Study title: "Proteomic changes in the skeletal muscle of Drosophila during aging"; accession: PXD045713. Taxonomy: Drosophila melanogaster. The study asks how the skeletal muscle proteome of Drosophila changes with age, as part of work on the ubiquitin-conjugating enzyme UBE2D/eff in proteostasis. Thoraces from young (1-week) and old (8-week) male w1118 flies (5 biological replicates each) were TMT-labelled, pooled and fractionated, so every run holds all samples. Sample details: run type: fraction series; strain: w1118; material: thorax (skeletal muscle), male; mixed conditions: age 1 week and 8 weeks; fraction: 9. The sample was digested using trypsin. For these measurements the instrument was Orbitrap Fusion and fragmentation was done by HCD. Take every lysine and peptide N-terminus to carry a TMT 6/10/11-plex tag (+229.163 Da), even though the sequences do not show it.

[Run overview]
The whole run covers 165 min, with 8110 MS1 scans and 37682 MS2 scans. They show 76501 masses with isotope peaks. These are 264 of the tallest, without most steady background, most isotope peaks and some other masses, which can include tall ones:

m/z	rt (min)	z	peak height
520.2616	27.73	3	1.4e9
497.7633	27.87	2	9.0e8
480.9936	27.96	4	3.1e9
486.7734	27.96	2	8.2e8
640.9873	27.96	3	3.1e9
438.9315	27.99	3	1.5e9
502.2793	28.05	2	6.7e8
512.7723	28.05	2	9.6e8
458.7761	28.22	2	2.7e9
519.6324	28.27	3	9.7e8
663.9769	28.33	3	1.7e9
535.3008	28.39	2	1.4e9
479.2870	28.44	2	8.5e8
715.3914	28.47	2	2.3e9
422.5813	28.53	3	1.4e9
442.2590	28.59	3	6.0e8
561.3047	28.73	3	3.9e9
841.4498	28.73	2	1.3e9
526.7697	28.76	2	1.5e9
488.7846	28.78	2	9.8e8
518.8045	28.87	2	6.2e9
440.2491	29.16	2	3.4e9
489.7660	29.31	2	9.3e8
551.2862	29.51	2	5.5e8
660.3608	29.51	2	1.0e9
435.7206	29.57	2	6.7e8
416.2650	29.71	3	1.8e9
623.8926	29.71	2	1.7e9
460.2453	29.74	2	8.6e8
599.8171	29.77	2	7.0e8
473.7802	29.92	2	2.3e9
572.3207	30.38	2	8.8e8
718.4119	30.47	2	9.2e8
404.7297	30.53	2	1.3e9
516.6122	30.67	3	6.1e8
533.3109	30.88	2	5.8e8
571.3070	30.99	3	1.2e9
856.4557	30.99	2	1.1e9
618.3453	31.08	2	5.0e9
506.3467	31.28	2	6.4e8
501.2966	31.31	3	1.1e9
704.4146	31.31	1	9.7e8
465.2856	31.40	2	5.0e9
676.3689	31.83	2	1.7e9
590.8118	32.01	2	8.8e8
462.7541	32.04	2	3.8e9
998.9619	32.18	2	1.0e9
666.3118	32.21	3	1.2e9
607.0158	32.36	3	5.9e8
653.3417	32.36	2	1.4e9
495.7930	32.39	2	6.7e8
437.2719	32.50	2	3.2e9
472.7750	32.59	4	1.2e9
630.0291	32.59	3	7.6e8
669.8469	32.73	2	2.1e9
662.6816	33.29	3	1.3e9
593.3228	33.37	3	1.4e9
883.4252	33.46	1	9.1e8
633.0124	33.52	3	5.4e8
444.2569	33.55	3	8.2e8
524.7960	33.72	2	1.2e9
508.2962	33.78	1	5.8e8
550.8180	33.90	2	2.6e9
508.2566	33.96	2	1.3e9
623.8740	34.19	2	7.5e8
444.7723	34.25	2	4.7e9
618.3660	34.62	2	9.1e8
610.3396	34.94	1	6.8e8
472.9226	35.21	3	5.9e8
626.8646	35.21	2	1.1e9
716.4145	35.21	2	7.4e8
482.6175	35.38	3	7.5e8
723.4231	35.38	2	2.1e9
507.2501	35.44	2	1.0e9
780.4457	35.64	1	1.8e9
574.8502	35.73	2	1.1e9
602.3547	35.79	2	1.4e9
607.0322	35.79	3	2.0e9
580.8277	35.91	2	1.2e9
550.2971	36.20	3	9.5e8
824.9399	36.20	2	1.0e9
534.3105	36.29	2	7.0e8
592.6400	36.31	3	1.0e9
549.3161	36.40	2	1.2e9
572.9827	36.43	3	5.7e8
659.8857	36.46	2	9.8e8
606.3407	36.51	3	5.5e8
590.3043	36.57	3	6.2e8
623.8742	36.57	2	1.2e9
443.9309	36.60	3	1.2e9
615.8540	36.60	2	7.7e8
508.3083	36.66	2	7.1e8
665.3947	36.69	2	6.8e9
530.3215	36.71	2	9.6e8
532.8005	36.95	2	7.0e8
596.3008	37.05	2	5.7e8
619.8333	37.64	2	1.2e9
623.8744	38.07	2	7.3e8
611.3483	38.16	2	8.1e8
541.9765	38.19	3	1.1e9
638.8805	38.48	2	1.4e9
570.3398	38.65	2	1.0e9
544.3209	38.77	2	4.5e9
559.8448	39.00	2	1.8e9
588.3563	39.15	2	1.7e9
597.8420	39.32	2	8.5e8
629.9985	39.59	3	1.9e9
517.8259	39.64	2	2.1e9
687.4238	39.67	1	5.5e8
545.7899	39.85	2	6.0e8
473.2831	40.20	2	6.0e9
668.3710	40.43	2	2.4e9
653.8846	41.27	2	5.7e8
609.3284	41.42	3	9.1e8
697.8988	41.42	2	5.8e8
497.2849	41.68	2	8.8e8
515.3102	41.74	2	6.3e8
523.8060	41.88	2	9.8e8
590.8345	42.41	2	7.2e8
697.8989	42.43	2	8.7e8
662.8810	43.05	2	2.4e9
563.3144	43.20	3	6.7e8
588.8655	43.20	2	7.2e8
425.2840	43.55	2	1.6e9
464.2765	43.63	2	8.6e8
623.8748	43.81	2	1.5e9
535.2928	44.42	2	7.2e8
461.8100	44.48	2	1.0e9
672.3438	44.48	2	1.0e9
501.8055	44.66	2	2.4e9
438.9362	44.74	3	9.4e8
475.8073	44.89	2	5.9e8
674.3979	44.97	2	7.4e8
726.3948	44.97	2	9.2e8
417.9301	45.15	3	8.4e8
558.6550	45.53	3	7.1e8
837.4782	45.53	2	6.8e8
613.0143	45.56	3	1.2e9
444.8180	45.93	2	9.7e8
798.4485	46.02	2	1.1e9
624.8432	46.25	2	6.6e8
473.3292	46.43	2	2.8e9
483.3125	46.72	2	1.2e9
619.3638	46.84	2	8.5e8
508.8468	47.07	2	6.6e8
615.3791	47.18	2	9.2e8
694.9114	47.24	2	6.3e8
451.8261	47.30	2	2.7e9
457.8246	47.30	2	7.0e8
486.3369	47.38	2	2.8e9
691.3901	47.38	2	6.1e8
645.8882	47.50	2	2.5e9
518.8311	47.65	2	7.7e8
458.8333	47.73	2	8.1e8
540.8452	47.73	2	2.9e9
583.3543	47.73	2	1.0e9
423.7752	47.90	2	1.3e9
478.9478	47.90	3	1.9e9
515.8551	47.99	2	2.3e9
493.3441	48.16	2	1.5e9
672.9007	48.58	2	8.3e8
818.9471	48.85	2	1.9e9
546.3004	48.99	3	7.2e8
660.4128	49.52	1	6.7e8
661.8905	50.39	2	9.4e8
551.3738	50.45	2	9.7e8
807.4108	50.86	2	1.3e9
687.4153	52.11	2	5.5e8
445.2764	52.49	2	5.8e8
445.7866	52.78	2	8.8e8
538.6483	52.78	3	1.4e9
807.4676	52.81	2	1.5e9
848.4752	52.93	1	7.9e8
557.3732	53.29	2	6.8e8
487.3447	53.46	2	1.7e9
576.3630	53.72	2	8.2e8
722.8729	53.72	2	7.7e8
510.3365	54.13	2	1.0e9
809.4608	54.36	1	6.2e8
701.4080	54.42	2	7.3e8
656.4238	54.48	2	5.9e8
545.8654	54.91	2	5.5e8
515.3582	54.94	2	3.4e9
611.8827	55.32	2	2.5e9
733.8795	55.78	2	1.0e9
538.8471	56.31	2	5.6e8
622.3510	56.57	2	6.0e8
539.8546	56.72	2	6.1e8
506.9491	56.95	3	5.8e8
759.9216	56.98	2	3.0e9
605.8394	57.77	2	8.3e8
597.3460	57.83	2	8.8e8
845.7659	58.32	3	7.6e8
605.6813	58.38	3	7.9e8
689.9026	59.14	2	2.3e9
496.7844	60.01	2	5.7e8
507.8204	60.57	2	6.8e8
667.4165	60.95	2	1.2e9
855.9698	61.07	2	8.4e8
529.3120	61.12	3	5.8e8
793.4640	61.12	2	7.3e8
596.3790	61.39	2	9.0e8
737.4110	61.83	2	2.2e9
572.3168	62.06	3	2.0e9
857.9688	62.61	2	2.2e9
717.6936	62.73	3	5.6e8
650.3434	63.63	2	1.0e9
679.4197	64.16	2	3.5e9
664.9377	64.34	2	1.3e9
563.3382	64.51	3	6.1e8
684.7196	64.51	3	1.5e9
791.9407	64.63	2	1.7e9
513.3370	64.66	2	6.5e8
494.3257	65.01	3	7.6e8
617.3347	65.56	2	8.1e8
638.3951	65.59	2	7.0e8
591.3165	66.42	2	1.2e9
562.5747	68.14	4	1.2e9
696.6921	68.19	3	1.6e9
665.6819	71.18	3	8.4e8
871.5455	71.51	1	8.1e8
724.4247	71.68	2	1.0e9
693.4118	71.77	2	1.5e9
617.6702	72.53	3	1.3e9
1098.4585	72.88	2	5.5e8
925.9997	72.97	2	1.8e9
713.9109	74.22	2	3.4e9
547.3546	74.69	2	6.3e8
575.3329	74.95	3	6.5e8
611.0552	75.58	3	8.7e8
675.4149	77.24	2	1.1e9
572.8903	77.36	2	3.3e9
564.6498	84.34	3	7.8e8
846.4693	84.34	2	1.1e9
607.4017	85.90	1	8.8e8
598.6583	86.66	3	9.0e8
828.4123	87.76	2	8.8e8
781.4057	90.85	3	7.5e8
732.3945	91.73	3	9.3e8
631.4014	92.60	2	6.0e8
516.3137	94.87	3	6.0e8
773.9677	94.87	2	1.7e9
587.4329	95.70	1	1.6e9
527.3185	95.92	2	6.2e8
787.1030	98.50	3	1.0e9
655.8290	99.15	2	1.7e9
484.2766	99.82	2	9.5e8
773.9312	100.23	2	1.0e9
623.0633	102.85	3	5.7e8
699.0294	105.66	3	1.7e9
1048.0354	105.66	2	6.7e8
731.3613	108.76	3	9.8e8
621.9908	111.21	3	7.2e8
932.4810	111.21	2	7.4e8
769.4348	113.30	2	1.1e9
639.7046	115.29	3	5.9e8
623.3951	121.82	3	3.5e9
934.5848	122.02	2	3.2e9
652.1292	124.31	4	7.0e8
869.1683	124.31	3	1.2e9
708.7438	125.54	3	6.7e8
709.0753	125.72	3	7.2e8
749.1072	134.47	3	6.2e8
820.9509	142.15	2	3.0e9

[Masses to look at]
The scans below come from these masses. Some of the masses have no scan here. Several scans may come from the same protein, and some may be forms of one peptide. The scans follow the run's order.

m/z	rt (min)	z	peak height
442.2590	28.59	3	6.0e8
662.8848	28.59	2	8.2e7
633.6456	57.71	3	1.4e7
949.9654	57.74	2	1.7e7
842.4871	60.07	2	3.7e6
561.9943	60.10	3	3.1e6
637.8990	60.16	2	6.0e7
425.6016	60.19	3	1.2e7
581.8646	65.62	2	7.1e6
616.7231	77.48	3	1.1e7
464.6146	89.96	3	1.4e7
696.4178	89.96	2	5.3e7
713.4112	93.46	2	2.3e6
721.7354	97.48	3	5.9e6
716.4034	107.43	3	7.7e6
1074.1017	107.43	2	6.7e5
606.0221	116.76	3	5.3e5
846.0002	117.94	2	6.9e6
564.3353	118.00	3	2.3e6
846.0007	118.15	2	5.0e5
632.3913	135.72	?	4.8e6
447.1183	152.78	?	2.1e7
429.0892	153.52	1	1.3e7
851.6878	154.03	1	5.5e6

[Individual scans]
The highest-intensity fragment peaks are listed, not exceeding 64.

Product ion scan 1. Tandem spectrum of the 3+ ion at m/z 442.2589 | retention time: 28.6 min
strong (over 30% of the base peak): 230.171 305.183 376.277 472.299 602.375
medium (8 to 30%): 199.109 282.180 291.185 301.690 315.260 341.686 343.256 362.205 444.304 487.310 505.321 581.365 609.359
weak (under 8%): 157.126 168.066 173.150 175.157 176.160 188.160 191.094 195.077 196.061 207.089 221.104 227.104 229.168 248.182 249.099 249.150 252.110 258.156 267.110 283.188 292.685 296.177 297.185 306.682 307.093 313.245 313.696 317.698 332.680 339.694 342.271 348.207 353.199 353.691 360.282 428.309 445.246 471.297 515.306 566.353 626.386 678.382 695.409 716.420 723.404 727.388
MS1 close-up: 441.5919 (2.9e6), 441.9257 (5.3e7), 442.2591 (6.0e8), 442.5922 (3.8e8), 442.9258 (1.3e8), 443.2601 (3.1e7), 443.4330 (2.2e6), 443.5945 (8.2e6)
Matched peaks: 199.109 (int. PE-CO), 227.104 (int. PE), 230.171 (intact tag), 249.099 (int. EH-H2O), 252.110 (int. HN), 267.110 (int. EH), 292.685 (y3-H2O²⁺), 296.177 (b3-H2O²⁺), 301.690 (y3²⁺), 305.183 (b3²⁺), 315.260 (a1), 343.256 (b1), 353.199 (b4-H2O²⁺), 353.691 (b4-NH3²⁺), 362.205 (b4²⁺), 376.277 (y1), 444.304 (a2), 472.299 (b2), 487.310 (y2-H2O), 505.321 (y2), 581.365 (a3), 602.375 (y3), 609.359 (b3), 695.409 (a4), 716.420 (y4), 723.404 (b4)
Sequences that fit:
- IEHNPEK (0.99)

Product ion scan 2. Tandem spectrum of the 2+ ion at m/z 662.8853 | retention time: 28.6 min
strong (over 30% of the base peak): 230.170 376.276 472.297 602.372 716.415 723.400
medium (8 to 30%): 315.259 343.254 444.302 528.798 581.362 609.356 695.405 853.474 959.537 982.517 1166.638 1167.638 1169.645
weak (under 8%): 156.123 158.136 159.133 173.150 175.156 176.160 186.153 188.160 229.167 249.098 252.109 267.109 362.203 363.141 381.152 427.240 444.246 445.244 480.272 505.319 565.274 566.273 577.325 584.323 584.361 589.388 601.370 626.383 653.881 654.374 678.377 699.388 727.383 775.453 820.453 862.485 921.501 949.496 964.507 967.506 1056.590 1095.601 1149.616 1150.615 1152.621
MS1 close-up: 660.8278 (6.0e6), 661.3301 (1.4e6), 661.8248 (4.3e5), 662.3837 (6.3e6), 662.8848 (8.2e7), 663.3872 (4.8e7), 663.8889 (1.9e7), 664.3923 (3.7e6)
Same neutral mass as scan 1, in a different charge state and at about the same time. Recurring here: scan 1's b2, b3, b4, b4²⁺, y1, y2, y3 and y4.
Matched peaks: 230.170 (intact tag), 249.098 (int. EH-H2O), 252.109 (int. HN), 267.109 (int. EH), 315.259 (a1), 343.254 (b1), 362.203 (b4²⁺), 363.141 (int. EHN-H2O), 376.276 (y1), 381.152 (int. EHN), 427.240 (y5²⁺), 444.302 (a2), 472.297 (b2), 505.319 (y2), 581.362 (a3), 584.361 (y3-H2O), 602.372 (y3), 609.356 (b3), 653.881 (prec-H2O²⁺), 654.374 (prec-NH3²⁺), 695.405 (a4), 699.388 (y4-NH3), 716.415 (y4), 723.400 (b4), 820.453 (b5), 853.474 (y5), 921.501 (a6), 949.496 (b6), 964.507 (y6-H2O), 982.517 (y6)
Sequences that fit:
- IEHNPEK (0.99)

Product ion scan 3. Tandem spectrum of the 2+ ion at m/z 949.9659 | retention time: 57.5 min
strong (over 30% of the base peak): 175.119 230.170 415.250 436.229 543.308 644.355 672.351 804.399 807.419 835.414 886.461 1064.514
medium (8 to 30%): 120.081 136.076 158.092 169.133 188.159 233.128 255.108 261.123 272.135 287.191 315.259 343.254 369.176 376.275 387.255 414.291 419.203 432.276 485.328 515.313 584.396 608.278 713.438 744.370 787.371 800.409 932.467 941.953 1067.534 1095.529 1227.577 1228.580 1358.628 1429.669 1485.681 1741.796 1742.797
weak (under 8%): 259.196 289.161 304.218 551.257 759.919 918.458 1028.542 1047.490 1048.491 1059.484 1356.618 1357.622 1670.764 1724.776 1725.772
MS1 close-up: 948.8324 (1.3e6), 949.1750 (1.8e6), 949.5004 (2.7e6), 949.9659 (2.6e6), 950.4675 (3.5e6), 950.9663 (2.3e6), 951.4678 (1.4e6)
Matched peaks: 120.081 (Imm-F), 136.076 (Imm-Y), 158.092 (y1-NH3), 175.119 (y1), 230.170 (intact tag), 233.128 (int. YP-CO), 259.196 (a1), 261.123 (int. YP), 272.135 (y2-NH3), 287.191 (b1), 289.161 (y2), 369.176 (int. PVGD), 387.255 (a2), 415.250 (b2), 419.203 (y3-NH3), 436.229 (y3), 515.313 (a3), 543.308 (b3), 551.257 (y4), 608.278 (y5), 644.355 (a4), 672.351 (b4), 787.371 (y7-NH3), 804.399 (y7), 807.419 (a5), 835.414 (b5), 932.467 (b6), 1047.490 (y9-NH3), 1048.491 (y9-NH3 13C), 1064.514 (y9), 1067.534 (a7), 1095.529 (b7), 1227.577 (y10), 1228.580 (y10 13C), 1356.618 (y11), 1357.622 (y11 13C), 1358.628 (y11 13C2)
Sequences that fit:
- GQQEYPYPVGDFNR (0.99)

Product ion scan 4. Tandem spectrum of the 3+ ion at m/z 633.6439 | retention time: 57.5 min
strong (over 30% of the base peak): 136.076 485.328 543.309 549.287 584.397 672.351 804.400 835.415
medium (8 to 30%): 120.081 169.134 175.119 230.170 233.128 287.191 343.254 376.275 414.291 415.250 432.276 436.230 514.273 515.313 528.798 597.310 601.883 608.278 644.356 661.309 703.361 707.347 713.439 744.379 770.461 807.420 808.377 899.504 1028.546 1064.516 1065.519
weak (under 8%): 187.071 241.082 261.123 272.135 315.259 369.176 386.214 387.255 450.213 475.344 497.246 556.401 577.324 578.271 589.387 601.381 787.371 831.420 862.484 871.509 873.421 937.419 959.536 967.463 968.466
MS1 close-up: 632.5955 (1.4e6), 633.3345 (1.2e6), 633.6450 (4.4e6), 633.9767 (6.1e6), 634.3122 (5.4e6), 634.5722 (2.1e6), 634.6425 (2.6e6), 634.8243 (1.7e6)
The same neutral mass as scan 3, in a different charge state and at about the same time. The peaks in common include that scan's b3, b4, b5, y1, y3, y5, y7 and y9.
Matched peaks: 120.081 (Imm-F), 136.076 (Imm-Y), 175.119 (y1), 230.170 (intact tag), 233.128 (int. YP-CO), 261.123 (int. YP), 272.135 (y2-NH3), 287.191 (b1), 369.176 (int. PVGD), 387.255 (a2), 415.250 (b2), 436.230 (y3), 515.313 (a3), 543.309 (b3), 608.278 (y5), 644.356 (a4), 672.351 (b4), 707.347 (y6), 787.371 (y7-NH3), 804.400 (y7), 807.420 (a5), 835.415 (b5), 967.463 (y8), 968.466 (y8 13C), 1064.516 (y9), 1065.519 (y9 13C)
Sequences that fit:
- GQQEYPYPVGDFNR (0.99)
Probably mixed in: IAAVEGEEFM(+15.99)QQM(+15.99)R (3+, m/z 633.97): 414.291 (b2), 450.213 (y3), 485.328 (b3), 578.271 (y4), 584.397 (b4), 713.439 (b5), 770.461 (b6), 899.504 (b7), 1028.546 (b8)

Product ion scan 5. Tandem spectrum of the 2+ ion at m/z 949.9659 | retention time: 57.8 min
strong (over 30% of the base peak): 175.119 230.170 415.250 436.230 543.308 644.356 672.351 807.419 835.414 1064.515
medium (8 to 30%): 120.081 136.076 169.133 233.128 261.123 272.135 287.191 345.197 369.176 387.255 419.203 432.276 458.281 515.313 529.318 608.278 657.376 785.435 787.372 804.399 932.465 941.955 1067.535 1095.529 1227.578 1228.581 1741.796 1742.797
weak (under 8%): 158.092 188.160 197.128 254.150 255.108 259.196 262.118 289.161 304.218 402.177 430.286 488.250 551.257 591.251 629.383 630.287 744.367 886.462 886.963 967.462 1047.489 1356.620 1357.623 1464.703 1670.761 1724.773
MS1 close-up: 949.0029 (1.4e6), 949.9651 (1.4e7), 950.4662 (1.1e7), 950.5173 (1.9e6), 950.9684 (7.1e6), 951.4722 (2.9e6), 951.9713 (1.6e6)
The same precursor as scan 3 and at about the same time. Recurring here: that scan's y2, y3, y4, y5, y7, y9, y10 and y11.
Matched peaks: 120.081 (Imm-F), 136.076 (Imm-Y), 158.092 (y1-NH3), 169.133 (int. PV-CO), 175.119 (y1), 197.128 (int. PV), 230.170 (intact tag), 233.128 (int. YP-CO), 254.150 (int. PVG), 259.196 (a1), 261.123 (int. YP), 262.118 (int. FN), 272.135 (y2-NH3), 287.191 (b1), 289.161 (y2), 369.176 (int. PVGD), 387.255 (a2), 415.250 (b2), 419.203 (y3-NH3), 436.230 (y3), 515.313 (a3), 543.308 (b3), 551.257 (y4), 591.251 (y5-NH3), 608.278 (y5), 630.287 (int. PVGDFN), 644.356 (a4), 672.351 (b4), 787.372 (y7-NH3), 804.399 (y7), 807.419 (a5), 835.414 (b5), 932.465 (b6), 967.462 (y8), 1047.489 (y9-NH3), 1064.515 (y9), 1067.535 (a7), 1095.529 (b7), 1227.578 (y10), 1228.581 (y10 13C), 1356.620 (y11), 1357.623 (y11 13C)
Sequences that fit:
- GQQEYPYPVGDFNR (0.99)

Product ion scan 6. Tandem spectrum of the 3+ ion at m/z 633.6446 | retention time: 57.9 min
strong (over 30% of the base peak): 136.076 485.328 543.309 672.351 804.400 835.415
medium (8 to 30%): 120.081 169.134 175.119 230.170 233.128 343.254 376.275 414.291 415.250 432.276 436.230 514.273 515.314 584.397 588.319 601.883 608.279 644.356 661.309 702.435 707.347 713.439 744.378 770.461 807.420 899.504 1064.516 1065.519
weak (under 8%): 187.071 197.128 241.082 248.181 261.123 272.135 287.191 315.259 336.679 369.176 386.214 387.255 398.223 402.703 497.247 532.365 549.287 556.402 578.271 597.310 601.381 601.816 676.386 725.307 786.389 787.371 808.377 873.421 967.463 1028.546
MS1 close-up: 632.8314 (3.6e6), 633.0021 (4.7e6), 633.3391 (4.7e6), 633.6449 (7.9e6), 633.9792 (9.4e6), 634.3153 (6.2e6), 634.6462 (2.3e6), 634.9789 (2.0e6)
The same precursor as scan 4 and at about the same time. Shared peaks include scan 4's b5, y1, y3, y5, y6, y7, y8 and y9.
Matched peaks: 120.081 (Imm-F), 136.076 (Imm-Y), 169.134 (int. PV-CO), 175.119 (y1), 197.128 (int. PV), 230.170 (intact tag), 233.128 (int. YP-CO), 261.123 (int. YP), 272.135 (y2-NH3), 287.191 (b1), 369.176 (int. PVGD), 387.255 (a2), 398.223 (b2-NH3), 402.703 (y7²⁺), 415.250 (b2), 436.230 (y3), 515.314 (a3), 543.309 (b3), 608.279 (y5), 644.356 (a4), 672.351 (b4), 707.347 (y6), 786.389 (y7-H2O), 787.371 (y7-NH3), 804.400 (y7), 807.420 (a5), 835.415 (b5), 967.463 (y8), 1064.516 (y9), 1065.519 (y9 13C)
Sequences that fit:
- GQQEYPYPVGDFNR (0.99)
Probably mixed in: IAAVEGEEFM(+15.99)QQM(+15.99)R (3+, m/z 633.98): 414.291 (b2), 485.328 (b3), 578.271 (y4), 584.397 (b4), 713.439 (b5), 725.307 (y5), 770.461 (b6), 899.504 (b7), 1028.546 (b8)

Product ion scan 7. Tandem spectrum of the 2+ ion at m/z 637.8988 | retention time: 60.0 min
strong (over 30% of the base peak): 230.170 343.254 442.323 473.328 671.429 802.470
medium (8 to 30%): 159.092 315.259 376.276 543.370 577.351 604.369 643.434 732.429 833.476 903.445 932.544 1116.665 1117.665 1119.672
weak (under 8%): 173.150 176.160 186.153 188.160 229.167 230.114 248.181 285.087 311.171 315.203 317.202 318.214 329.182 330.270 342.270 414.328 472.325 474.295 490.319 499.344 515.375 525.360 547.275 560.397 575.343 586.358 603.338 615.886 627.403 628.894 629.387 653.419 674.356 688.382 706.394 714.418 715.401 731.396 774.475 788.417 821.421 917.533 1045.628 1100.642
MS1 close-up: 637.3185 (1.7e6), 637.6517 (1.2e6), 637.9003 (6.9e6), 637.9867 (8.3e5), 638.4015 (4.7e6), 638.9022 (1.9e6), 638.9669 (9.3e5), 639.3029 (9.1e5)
Matched peaks: 230.114 (int. TQ), 230.170 (intact tag), 311.171 (int. VTQ-H2O), 315.259 (a1), 329.182 (int. VTQ), 343.254 (b1), 376.276 (y1), 414.328 (a2), 442.323 (b2), 473.328 (y2), 515.375 (a3), 525.360 (b3-H2O), 543.370 (b3), 586.358 (y3-H2O), 604.369 (y3), 628.894 (prec-H2O²⁺), 629.387 (prec-NH3²⁺), 643.434 (a4), 653.419 (b4-H2O), 671.429 (b4), 714.418 (y4-H2O), 715.401 (y4-NH3), 732.429 (y4), 774.475 (a5), 802.470 (b5), 833.476 (y5), 932.544 (y6)
Sequences that fit:
- LVTQMPK (0.99)
Probably mixed in: LMEQGDWDESNK (3+, m/z 637.32): 474.295 (b2), 490.319 (y2), 577.351 (y3), 603.338 (b3), 706.394 (y4), 731.396 (b4), 788.417 (b5), 821.421 (y5), 903.445 (b6)

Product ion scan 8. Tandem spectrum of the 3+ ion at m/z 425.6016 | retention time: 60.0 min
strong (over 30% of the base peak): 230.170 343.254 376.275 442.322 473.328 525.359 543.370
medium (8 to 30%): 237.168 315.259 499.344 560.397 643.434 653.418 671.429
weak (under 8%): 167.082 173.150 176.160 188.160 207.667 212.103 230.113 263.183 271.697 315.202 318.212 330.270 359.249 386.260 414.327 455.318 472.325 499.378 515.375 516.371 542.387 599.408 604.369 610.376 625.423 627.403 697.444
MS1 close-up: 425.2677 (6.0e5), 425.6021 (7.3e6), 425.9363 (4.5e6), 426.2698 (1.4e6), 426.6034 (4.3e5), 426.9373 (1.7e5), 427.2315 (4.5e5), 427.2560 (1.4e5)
The same neutral mass as scan 7, at another charge and at about the same time. Shared peaks include that scan's b1, b2, b3, b4, y1, y2 and y3.
Matched peaks: 212.103 (int. TQ-H2O), 230.113 (int. TQ), 230.170 (intact tag), 237.168 (y2²⁺), 315.259 (a1), 343.254 (b1), 359.249 (y1-NH3), 376.275 (y1), 414.327 (a2), 442.322 (b2), 455.318 (y2-H2O), 473.328 (y2), 515.375 (a3), 525.359 (b3-H2O), 543.370 (b3), 604.369 (y3), 643.434 (a4), 653.418 (b4-H2O), 671.429 (b4)
Sequences that fit:
- LVTQMPK (0.99)

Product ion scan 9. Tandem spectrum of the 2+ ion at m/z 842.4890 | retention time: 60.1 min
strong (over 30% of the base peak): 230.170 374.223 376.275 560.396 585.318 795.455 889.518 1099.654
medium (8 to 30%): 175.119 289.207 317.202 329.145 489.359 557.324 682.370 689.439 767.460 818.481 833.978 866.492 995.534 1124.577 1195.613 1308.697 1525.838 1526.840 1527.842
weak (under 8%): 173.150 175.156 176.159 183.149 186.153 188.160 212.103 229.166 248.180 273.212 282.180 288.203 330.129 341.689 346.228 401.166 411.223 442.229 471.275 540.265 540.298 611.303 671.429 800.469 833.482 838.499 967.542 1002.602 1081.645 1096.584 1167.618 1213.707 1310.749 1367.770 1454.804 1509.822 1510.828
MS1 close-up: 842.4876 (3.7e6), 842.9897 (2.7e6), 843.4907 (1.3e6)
Matched peaks: 212.103 (int. PN), 230.170 (intact tag), 282.180 (int. PIA), 289.207 (a1), 317.202 (b1), 330.129 (int. AEE), 346.228 (a2), 374.223 (b2), 376.275 (y1), 401.166 (int. AEEA), 411.223 (int. PIAE), 471.275 (b3), 489.359 (y2), 540.265 (int. PIAEE), 557.324 (a4), 560.396 (y3), 585.318 (b4), 611.303 (int. PIAEEA), 671.429 (y4-H2O), 682.370 (b5), 689.439 (y4), 767.460 (a6), 795.455 (b6), 800.469 (y5-H2O), 818.481 (y5), 833.482 (prec-H2O²⁺), 833.978 (prec-NH3²⁺), 838.499 (a7), 866.492 (b7), 889.518 (y6), 967.542 (a8), 995.534 (b8), 1002.602 (y7), 1081.645 (y8-H2O), 1096.584 (a9), 1099.654 (y8), 1124.577 (b9), 1167.618 (a10), 1195.613 (b10), 1213.707 (y9), 1308.697 (b11), 1310.749 (y10), 1367.770 (y11)
Sequences that fit:
- SGPNPIAEEAIK (0.99)

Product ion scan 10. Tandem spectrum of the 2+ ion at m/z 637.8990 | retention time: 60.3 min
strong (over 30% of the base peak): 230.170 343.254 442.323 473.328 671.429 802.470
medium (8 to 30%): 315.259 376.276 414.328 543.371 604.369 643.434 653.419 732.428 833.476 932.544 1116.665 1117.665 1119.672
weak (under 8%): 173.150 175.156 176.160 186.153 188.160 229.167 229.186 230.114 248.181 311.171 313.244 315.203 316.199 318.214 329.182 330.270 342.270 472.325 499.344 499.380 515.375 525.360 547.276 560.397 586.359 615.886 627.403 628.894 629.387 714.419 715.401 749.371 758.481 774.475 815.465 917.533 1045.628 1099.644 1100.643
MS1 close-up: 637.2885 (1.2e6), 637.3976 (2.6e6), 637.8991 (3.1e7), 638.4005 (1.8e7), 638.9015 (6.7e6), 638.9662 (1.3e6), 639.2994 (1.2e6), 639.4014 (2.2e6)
Same precursor as scan 7 and at about the same time. Recurring here: scan 7's b4, b5, y1, y2, y3, y4, y5 and y6.
Matched peaks: 230.114 (int. TQ), 230.170 (intact tag), 311.171 (int. VTQ-H2O), 315.259 (a1), 329.182 (int. VTQ), 343.254 (b1), 376.276 (y1), 414.328 (a2), 442.323 (b2), 473.328 (y2), 515.375 (a3), 525.360 (b3-H2O), 543.371 (b3), 586.359 (y3-H2O), 604.369 (y3), 628.894 (prec-H2O²⁺), 629.387 (prec-NH3²⁺), 643.434 (a4), 653.419 (b4-H2O), 671.429 (b4), 714.419 (y4-H2O), 715.401 (y4-NH3), 732.428 (y4), 774.475 (a5), 802.470 (b5), 815.465 (y5-H2O), 833.476 (y5), 932.544 (y6)
Sequences that fit:
- LVTQMPK (0.99)

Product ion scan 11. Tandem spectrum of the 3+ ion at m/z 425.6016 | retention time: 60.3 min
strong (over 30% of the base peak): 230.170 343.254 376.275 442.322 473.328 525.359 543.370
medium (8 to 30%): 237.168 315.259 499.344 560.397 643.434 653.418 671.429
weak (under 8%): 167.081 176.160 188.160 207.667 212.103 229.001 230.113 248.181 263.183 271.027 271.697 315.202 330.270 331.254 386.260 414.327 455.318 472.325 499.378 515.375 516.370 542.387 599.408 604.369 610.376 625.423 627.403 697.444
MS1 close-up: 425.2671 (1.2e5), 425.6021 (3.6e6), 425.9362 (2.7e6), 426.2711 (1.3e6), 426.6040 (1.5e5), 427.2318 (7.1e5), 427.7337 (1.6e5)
The same precursor as scan 8 and at about the same time. The peaks in common include scan 8's b1, b2, b3, b4, y1, y2, y2²⁺ and y3.
Matched peaks: 212.103 (int. TQ-H2O), 230.113 (int. TQ), 230.170 (intact tag), 237.168 (y2²⁺), 315.259 (a1), 343.254 (b1), 376.275 (y1), 414.327 (a2), 442.322 (b2), 455.318 (y2-H2O), 473.328 (y2), 515.375 (a3), 525.359 (b3-H2O), 543.370 (b3), 604.369 (y3), 643.434 (a4), 653.418 (b4-H2O), 671.429 (b4)
Sequences that fit:
- LVTQMPK (0.99)

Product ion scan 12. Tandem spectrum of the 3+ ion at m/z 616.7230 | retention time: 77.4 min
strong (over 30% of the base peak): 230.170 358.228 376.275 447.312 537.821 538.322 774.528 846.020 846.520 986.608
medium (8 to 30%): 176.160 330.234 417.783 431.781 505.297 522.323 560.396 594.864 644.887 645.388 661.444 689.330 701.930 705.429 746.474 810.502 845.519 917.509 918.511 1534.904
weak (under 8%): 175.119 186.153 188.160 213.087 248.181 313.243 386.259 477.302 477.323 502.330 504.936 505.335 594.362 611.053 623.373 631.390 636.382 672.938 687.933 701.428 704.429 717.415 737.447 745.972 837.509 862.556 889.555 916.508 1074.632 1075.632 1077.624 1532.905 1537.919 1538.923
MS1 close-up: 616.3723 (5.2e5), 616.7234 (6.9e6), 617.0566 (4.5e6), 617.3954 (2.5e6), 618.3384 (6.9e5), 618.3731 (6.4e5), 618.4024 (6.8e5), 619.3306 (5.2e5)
Matched peaks: 213.087 (int. PD), 230.170 (intact tag), 330.234 (a1), 358.228 (b1), 376.275 (y1), 431.781 (b3²⁺), 447.312 (y2), 477.302 (a2), 505.297 (b2), 505.335 (int. FK), 537.821 (b5²⁺), 538.322 (b5²⁺ 13C), 560.396 (y3), 594.362 (b6²⁺), 594.864 (b6²⁺ 13C), 611.053 (prec-NH3³⁺), 644.887 (b7²⁺), 661.444 (y4), 701.428 (b8²⁺), 717.415 (int. FKPD), 745.972 (y9²⁺), 774.528 (y5), 862.556 (b3), 889.555 (y6), 986.608 (y7), 1074.632 (b5), 1075.632 (b5 13C)
Sequences that fit:
- QFKPDLTLAK (0.99)

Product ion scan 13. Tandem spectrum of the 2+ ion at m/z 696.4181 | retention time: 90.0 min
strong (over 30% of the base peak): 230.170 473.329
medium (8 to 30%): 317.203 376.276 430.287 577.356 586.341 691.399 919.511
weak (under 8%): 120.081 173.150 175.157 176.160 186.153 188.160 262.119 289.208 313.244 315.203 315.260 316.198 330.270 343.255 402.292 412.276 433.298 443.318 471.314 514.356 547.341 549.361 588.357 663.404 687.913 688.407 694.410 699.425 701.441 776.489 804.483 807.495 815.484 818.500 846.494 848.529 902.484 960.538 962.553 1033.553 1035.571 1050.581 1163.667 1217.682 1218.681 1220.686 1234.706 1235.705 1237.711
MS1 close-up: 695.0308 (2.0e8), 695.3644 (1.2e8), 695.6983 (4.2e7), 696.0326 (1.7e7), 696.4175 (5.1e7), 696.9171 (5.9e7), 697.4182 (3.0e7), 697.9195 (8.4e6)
Matched peaks: 120.081 (Imm-F), 230.170 (intact tag), 262.119 (int. FN), 289.208 (a1), 317.203 (b1), 376.276 (y1), 402.292 (a2), 412.276 (b2-H2O), 430.287 (b2), 473.329 (y2), 549.361 (a3), 577.356 (b3), 588.357 (y3), 663.404 (a4), 687.913 (prec-NH3²⁺), 691.399 (b4), 701.441 (y4), 776.489 (a5), 804.483 (b5), 815.484 (y5), 902.484 (b6-NH3), 919.511 (b6), 962.553 (y6)
Sequences that fit:
- SLFNLDPK (0.99)

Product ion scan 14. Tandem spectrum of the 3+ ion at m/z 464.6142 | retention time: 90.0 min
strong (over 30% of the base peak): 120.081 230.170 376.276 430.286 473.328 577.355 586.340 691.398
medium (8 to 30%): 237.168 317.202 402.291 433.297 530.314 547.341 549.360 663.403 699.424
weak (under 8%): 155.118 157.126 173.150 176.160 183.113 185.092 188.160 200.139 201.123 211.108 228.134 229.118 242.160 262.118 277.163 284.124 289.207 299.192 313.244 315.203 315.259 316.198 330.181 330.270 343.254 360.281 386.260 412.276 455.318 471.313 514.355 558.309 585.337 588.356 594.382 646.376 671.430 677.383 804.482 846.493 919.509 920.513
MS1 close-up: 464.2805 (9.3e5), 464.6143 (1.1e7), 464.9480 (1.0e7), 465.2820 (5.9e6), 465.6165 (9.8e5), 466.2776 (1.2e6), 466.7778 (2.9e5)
The same neutral mass as scan 13, in a different charge state and at about the same time. The peaks in common include scan 13's b2, b3, b4, b5, b6, y1, y2 and y3.
Matched peaks: 120.081 (Imm-F), 200.139 (int. NL-CO), 201.123 (int. LD-CO), 228.134 (int. NL), 229.118 (int. LD), 230.170 (intact tag), 237.168 (y2²⁺), 262.118 (int. FN), 289.207 (a1), 317.202 (b1), 376.276 (y1), 402.291 (a2), 412.276 (b2-H2O), 430.286 (b2), 455.318 (y2-H2O), 473.328 (y2), 549.360 (a3), 577.355 (b3), 588.356 (y3), 663.403 (a4), 691.398 (b4), 804.482 (b5), 919.509 (b6)
Sequences that fit:
- SLFNLDPK (0.99)

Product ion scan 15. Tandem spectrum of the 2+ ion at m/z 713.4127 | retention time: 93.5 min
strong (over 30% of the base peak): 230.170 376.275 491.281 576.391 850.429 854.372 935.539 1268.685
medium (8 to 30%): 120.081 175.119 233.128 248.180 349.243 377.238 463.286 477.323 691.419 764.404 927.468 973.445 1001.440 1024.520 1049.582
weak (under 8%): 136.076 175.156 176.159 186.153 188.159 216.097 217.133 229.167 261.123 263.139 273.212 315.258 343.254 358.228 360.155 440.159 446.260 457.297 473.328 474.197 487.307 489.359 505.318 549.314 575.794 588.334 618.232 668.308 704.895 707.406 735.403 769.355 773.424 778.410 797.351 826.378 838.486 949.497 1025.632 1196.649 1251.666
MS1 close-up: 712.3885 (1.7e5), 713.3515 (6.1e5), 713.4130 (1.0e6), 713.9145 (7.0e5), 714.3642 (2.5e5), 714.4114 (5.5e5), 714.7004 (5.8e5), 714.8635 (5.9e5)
Matched peaks: 120.081 (Imm-F), 230.170 (intact tag), 349.243 (a1), 360.155 (int. PFD), 376.275 (y1), 377.238 (b1), 463.286 (a2), 474.197 (int. NPFD), 477.323 (y2), 491.281 (b2), 576.391 (y3), 588.334 (b3), 691.419 (y4), 704.895 (prec-NH3²⁺), 707.406 (a4), 735.403 (b4), 838.486 (y5), 850.429 (b5), 935.539 (y6), 949.497 (b6), 1049.582 (y7)
Sequences that fit:
- FNPFDVTK (0.99)

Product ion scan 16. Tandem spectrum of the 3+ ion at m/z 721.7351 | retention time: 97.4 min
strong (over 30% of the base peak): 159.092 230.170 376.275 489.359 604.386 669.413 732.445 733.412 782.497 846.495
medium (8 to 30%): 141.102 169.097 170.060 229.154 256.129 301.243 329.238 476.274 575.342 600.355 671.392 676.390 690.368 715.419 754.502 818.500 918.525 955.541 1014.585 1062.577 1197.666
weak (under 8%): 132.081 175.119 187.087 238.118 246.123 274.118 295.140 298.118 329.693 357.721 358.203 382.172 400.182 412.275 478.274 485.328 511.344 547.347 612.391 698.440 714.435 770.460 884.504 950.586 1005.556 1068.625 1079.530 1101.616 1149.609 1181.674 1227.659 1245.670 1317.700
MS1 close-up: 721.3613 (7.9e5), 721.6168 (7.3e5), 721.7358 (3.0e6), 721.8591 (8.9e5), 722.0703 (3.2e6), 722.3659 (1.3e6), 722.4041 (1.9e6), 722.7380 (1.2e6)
Matched peaks: 141.102 (int. PA-CO), 159.092 (Imm-W), 169.097 (int. PA), 230.170 (intact tag), 238.118 (int. PAS-H2O), 246.123 (int. SW-CO), 256.129 (int. PAS), 274.118 (int. SW), 301.243 (a1), 329.238 (b1), 357.721 (y4-H2O²⁺), 376.275 (y1), 400.182 (int. PASGS), 412.275 (b2-CH4SO), 476.274 (b2), 489.359 (y2), 511.344 (b3-CH4SO), 547.347 (a3), 575.342 (b3), 604.386 (y3), 612.391 (b4-CH4SO), 669.413 (b5-CH4SO), 676.390 (b4), 714.435 (y4-H2O), 715.419 (y4-NH3), 732.445 (y4), 733.412 (b5), 782.497 (b6-CH4SO), 818.500 (a6), 846.495 (b6), 918.525 (y5), 950.586 (b8-CH4SO), 1005.556 (y6), 1014.585 (b8), 1062.577 (y7), 1101.616 (b9), 1149.609 (y8), 1181.674 (b11-CH4SO), 1227.659 (b11-H2O), 1245.670 (b11), 1317.700 (y10)
Sequences that fit:
- VM(+15.99)VTGLPASGSWQDLK (0.99)

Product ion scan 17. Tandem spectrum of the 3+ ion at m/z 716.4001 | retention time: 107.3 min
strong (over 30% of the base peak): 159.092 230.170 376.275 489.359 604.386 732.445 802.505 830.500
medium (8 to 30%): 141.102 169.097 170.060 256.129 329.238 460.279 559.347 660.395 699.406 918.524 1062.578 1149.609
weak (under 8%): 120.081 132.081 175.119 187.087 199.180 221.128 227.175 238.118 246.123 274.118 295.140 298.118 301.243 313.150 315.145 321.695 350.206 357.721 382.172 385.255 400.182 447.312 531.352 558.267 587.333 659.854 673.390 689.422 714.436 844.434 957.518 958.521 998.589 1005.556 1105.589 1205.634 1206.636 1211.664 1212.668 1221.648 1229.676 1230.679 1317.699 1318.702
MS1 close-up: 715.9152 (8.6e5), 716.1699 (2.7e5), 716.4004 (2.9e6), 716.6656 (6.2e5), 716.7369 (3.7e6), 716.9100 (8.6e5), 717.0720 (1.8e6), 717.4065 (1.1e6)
Relative to scan 16, this peptide measures about 16.01 Da lighter. Shared peaks include that scan's y2, y3, y4, y5, y6, y7, y8 and y10. Shifted by that mass: that scan's b2 to 460.279, b3 to 559.347, b4 to 660.395, b6 to 830.500, b8 to 998.589.
Matched peaks: 141.102 (int. PA-CO), 159.092 (Imm-W), 169.097 (int. PA), 230.170 (intact tag), 238.118 (int. PAS-H2O), 246.123 (int. SW-CO), 256.129 (int. PAS), 274.118 (int. SW), 301.243 (a1), 313.150 (int. PASG), 315.145 (int. WQ), 329.238 (b1), 357.721 (y4-H2O²⁺), 376.275 (y1), 400.182 (int. PASGS), 460.279 (b2), 489.359 (y2), 531.352 (a3), 559.347 (b3), 604.386 (y3), 660.395 (b4), 699.406 (b5-H2O), 714.436 (y4-H2O), 732.445 (y4), 802.505 (a6), 830.500 (b6), 918.524 (y5), 998.589 (b8), 1005.556 (y6), 1062.578 (y7), 1149.609 (y8), 1211.664 (b11-H2O), 1212.668 (b11-H2O 13C), 1229.676 (b11), 1230.679 (b11 13C), 1317.699 (y10), 1318.702 (y10 13C)
Sequences that fit:
- VMVTGLPASGSWQDLK (0.99)

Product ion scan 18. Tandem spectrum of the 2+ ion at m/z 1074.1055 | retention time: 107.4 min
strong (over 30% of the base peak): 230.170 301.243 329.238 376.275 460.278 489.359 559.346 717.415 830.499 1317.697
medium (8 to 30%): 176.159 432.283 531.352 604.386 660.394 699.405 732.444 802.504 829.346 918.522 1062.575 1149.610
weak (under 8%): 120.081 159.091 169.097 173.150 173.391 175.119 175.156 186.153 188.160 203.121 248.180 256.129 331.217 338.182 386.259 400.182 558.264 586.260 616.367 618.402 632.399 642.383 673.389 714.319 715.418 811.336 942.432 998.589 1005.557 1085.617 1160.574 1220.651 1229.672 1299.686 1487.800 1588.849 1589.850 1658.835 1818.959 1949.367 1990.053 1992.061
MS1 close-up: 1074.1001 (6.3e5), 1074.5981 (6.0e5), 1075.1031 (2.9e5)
The same neutral mass as scan 17, at another charge and at about the same time. Recurring here: scan 17's y2, y3, y4, y5, y6, y7, y8 and y10.
Matched peaks: 159.091 (Imm-W), 169.097 (int. PA), 230.170 (intact tag), 256.129 (int. PAS), 301.243 (a1), 329.238 (b1), 376.275 (y1), 400.182 (int. PASGS), 432.283 (a2), 460.278 (b2), 489.359 (y2), 531.352 (a3), 559.346 (b3), 586.260 (int. PASGSW), 604.386 (y3), 632.399 (a4), 642.383 (b4-H2O), 660.394 (b4), 699.405 (b5-H2O), 715.418 (y4-NH3), 717.415 (b5), 732.444 (y4), 802.504 (a6), 830.499 (b6), 918.522 (y5), 998.589 (b8), 1005.557 (y6), 1062.575 (y7), 1085.617 (b9), 1149.610 (y8), 1220.651 (y9), 1229.672 (b11), 1299.686 (y10-H2O), 1317.697 (y10), 1487.800 (y12), 1588.849 (y13), 1589.850 (y13 13C), 1658.835 (b14), 1818.959 (y15)
Sequences that fit:
- VMVTGLPASGSWQDLK (0.99)

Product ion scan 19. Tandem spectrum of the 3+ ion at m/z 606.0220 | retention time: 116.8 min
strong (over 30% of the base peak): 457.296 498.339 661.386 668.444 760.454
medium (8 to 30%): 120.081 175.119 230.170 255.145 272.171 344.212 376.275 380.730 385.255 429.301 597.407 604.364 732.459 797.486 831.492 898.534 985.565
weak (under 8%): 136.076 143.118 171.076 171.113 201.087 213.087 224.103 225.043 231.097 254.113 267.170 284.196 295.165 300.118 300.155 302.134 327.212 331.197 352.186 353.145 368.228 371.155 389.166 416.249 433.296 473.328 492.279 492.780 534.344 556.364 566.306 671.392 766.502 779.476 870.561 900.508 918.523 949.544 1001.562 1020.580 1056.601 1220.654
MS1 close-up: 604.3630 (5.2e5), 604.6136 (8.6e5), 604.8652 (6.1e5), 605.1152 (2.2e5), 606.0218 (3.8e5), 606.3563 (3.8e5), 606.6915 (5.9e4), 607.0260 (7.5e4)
Matched peaks: 120.081 (Imm-F), 143.118 (int. VA-CO), 171.113 (int. VA), 175.119 (y1), 201.087 (int. EA), 213.087 (int. TE-H2O), 230.170 (intact tag), 231.097 (int. TE), 255.145 (y2-NH3), 272.171 (y2), 284.196 (int. AVL), 300.155 (int. EAV), 302.134 (int. TEA), 344.212 (b1), 368.228 (y3-NH3), 385.255 (y3), 389.166 (int. ASTE), 429.301 (a2), 457.296 (b2), 498.339 (y4), 597.407 (y5), 604.364 (b3), 661.386 (b4), 668.444 (y6), 732.459 (a5), 760.454 (b5), 779.476 (y7-H2O), 797.486 (y7), 831.492 (b6), 898.534 (y8), 900.508 (b7-H2O), 918.523 (b7), 985.565 (y9), 1001.562 (b8-H2O), 1056.601 (y10)
Sequences that fit:
- NIFGVASTEAVLLPR (0.99)

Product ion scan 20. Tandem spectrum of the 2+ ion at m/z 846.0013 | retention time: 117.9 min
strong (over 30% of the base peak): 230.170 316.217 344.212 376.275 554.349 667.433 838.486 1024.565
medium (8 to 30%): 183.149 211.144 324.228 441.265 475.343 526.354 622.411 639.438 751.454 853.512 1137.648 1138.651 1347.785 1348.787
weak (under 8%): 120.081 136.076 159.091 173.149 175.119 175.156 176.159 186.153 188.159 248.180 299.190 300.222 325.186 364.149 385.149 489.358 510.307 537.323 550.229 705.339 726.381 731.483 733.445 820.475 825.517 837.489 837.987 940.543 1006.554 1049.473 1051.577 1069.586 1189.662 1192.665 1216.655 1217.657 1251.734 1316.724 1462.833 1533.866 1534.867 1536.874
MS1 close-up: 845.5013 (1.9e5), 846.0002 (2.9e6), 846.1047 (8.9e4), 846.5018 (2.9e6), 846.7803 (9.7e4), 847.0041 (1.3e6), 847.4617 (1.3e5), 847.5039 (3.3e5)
Matched peaks: 120.081 (Imm-F), 159.091 (Imm-W), 183.149 (int. PI-CO), 211.144 (int. PI), 230.170 (intact tag), 316.217 (a1), 324.228 (int. PII), 344.212 (b1), 364.149 (int. SEF), 376.275 (y1), 441.265 (b2), 475.343 (y2), 510.307 (int. PIIW), 526.354 (a3), 537.323 (b3-NH3), 550.229 (int. WSEF), 554.349 (b3), 622.411 (y3), 639.438 (a4), 667.433 (b4), 726.381 (int. PIIWSE), 733.445 (y4-H2O), 751.454 (y4), 820.475 (y5-H2O), 825.517 (a5), 837.489 (prec-NH3²⁺), 837.987 (prec-NH3²⁺ 13C), 838.486 (y5), 853.512 (b5), 940.543 (b6), 1006.554 (y6-H2O), 1024.565 (y6), 1051.577 (b7-H2O), 1069.586 (b7), 1137.648 (y7), 1138.651 (y7 13C), 1216.655 (b8), 1347.785 (y9)
Sequences that fit:
- NPIIWSEFVK (0.99)

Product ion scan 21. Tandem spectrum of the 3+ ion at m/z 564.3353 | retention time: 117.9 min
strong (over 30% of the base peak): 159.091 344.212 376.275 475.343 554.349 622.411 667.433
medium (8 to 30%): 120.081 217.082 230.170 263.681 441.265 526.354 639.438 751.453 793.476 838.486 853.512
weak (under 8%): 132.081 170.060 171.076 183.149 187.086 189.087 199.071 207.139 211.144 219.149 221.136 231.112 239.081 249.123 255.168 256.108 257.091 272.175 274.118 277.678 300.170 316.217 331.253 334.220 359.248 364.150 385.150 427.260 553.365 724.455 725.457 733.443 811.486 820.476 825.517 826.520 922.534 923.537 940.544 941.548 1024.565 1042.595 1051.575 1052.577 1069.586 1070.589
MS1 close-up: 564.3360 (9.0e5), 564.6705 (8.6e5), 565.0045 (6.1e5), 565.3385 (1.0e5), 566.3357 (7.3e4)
Same neutral mass as scan 20, at another charge and at about the same time. Shared peaks include that scan's b6, b7, y1, y2, y3, y4, y5 and y6.
Matched peaks: 120.081 (Imm-F), 159.091 (Imm-W), 183.149 (int. PI-CO), 189.087 (int. SE-CO), 199.071 (int. SE-H2O), 211.144 (int. PI), 217.082 (int. SE), 230.170 (intact tag), 256.108 (int. WS-H2O), 272.175 (int. IW-CO), 274.118 (int. WS), 300.170 (int. IW), 316.217 (a1), 344.212 (b1), 359.248 (y1-NH3), 364.150 (int. SEF), 376.275 (y1), 441.265 (b2), 475.343 (y2), 526.354 (a3), 554.349 (b3), 622.411 (y3), 639.438 (a4), 667.433 (b4), 733.443 (y4-H2O), 751.453 (y4), 820.476 (y5-H2O), 825.517 (a5), 838.486 (y5), 853.512 (b5), 922.534 (b6-H2O), 923.537 (b6-H2O 13C), 940.544 (b6), 941.548 (b6 13C), 1024.565 (y6), 1051.575 (b7-H2O), 1052.577 (b7-H2O 13C), 1069.586 (b7), 1070.589 (b7 13C)
Sequences that fit:
- NPIIWSEFVK (0.99)

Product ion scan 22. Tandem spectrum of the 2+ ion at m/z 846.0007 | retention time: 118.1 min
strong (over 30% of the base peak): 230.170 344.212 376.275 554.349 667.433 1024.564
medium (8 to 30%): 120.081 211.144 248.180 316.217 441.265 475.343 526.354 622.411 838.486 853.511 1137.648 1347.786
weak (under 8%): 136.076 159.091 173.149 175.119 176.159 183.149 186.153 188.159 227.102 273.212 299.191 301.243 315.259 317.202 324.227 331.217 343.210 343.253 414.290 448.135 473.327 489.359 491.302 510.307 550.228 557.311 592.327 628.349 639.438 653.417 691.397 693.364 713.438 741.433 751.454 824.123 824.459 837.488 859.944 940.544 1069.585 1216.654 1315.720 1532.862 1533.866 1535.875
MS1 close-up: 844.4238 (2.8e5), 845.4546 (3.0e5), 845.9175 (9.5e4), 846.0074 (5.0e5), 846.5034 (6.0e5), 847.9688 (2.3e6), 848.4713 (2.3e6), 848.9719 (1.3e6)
Same precursor as scan 20 and at about the same time. Recurring here: scan 20's y1, y2, y3, y4, y5, y6, y7 and y9.
Matched peaks: 120.081 (Imm-F), 159.091 (Imm-W), 183.149 (int. PI-CO), 211.144 (int. PI), 230.170 (intact tag), 316.217 (a1), 324.227 (int. PII), 344.212 (b1), 376.275 (y1), 441.265 (b2), 475.343 (y2), 510.307 (int. PIIW), 526.354 (a3), 550.228 (int. WSEF), 554.349 (b3), 622.411 (y3), 639.438 (a4), 667.433 (b4), 751.454 (y4), 837.488 (prec-NH3²⁺), 838.486 (y5), 853.511 (b5), 940.544 (b6), 1024.564 (y6), 1069.585 (b7), 1137.648 (y7), 1216.654 (b8), 1315.720 (b9), 1347.786 (y9)
Sequences that fit:
- NPIIWSEFVK (0.99)

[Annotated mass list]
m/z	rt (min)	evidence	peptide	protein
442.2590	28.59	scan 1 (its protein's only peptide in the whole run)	IEHNPEK	janA (rests on one peptide)
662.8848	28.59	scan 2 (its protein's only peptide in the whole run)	IEHNPEK	janA (rests on one peptide)
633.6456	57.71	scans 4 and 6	GQQEYPYPVGDFNR	Gbp2
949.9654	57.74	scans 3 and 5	GQQEYPYPVGDFNR	Gbp2
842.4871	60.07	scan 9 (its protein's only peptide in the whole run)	SGPNPIAEEAIK	RNA-binding protein 42 (Q9VND7) (rests on one peptide)
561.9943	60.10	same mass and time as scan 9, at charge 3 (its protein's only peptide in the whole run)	SGPNPIAEEAIK	RNA-binding protein 42 (Q9VND7) (rests on one peptide)
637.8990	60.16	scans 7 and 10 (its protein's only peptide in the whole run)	LVTQMPK	Jhbp13 (rests on one peptide)
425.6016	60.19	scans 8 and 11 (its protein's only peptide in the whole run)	LVTQMPK	Jhbp13 (rests on one peptide)
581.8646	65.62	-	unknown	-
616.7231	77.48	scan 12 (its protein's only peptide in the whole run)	QFKPDLTLAK	Nup214 (rests on one peptide)
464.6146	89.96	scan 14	SLFNLDPK	Gbp2
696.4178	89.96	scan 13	SLFNLDPK	Gbp2
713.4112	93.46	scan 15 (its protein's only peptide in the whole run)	FNPFDVTK	CG9314 protein (A0AMY5) (rests on one peptide)
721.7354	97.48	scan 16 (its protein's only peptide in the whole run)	VM(+15.99)VTGLPASGSWQDLK	SF2 (rests on one peptide)
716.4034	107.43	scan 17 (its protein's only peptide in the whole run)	VMVTGLPASGSWQDLK	SF2 (rests on one peptide)
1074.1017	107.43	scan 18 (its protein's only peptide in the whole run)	VMVTGLPASGSWQDLK	SF2 (rests on one peptide)
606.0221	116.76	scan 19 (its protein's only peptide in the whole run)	NIFGVASTEAVLLPR	Sptz (rests on one peptide)
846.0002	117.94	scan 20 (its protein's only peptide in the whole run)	NPIIWSEFVK	CG5065 (rests on one peptide)
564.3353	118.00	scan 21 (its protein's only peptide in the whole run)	NPIIWSEFVK	CG5065 (rests on one peptide)
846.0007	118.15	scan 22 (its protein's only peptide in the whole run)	NPIIWSEFVK	CG5065 (rests on one peptide)
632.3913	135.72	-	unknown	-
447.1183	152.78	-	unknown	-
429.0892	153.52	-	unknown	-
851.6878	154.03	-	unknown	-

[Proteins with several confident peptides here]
- Scans 3, 4, 5, 6, 13 and 14: 2 peptides of GH14572p (Gbp2, Q7K533). These scans cover residues 115-128 and 433-440 of its 456 residues.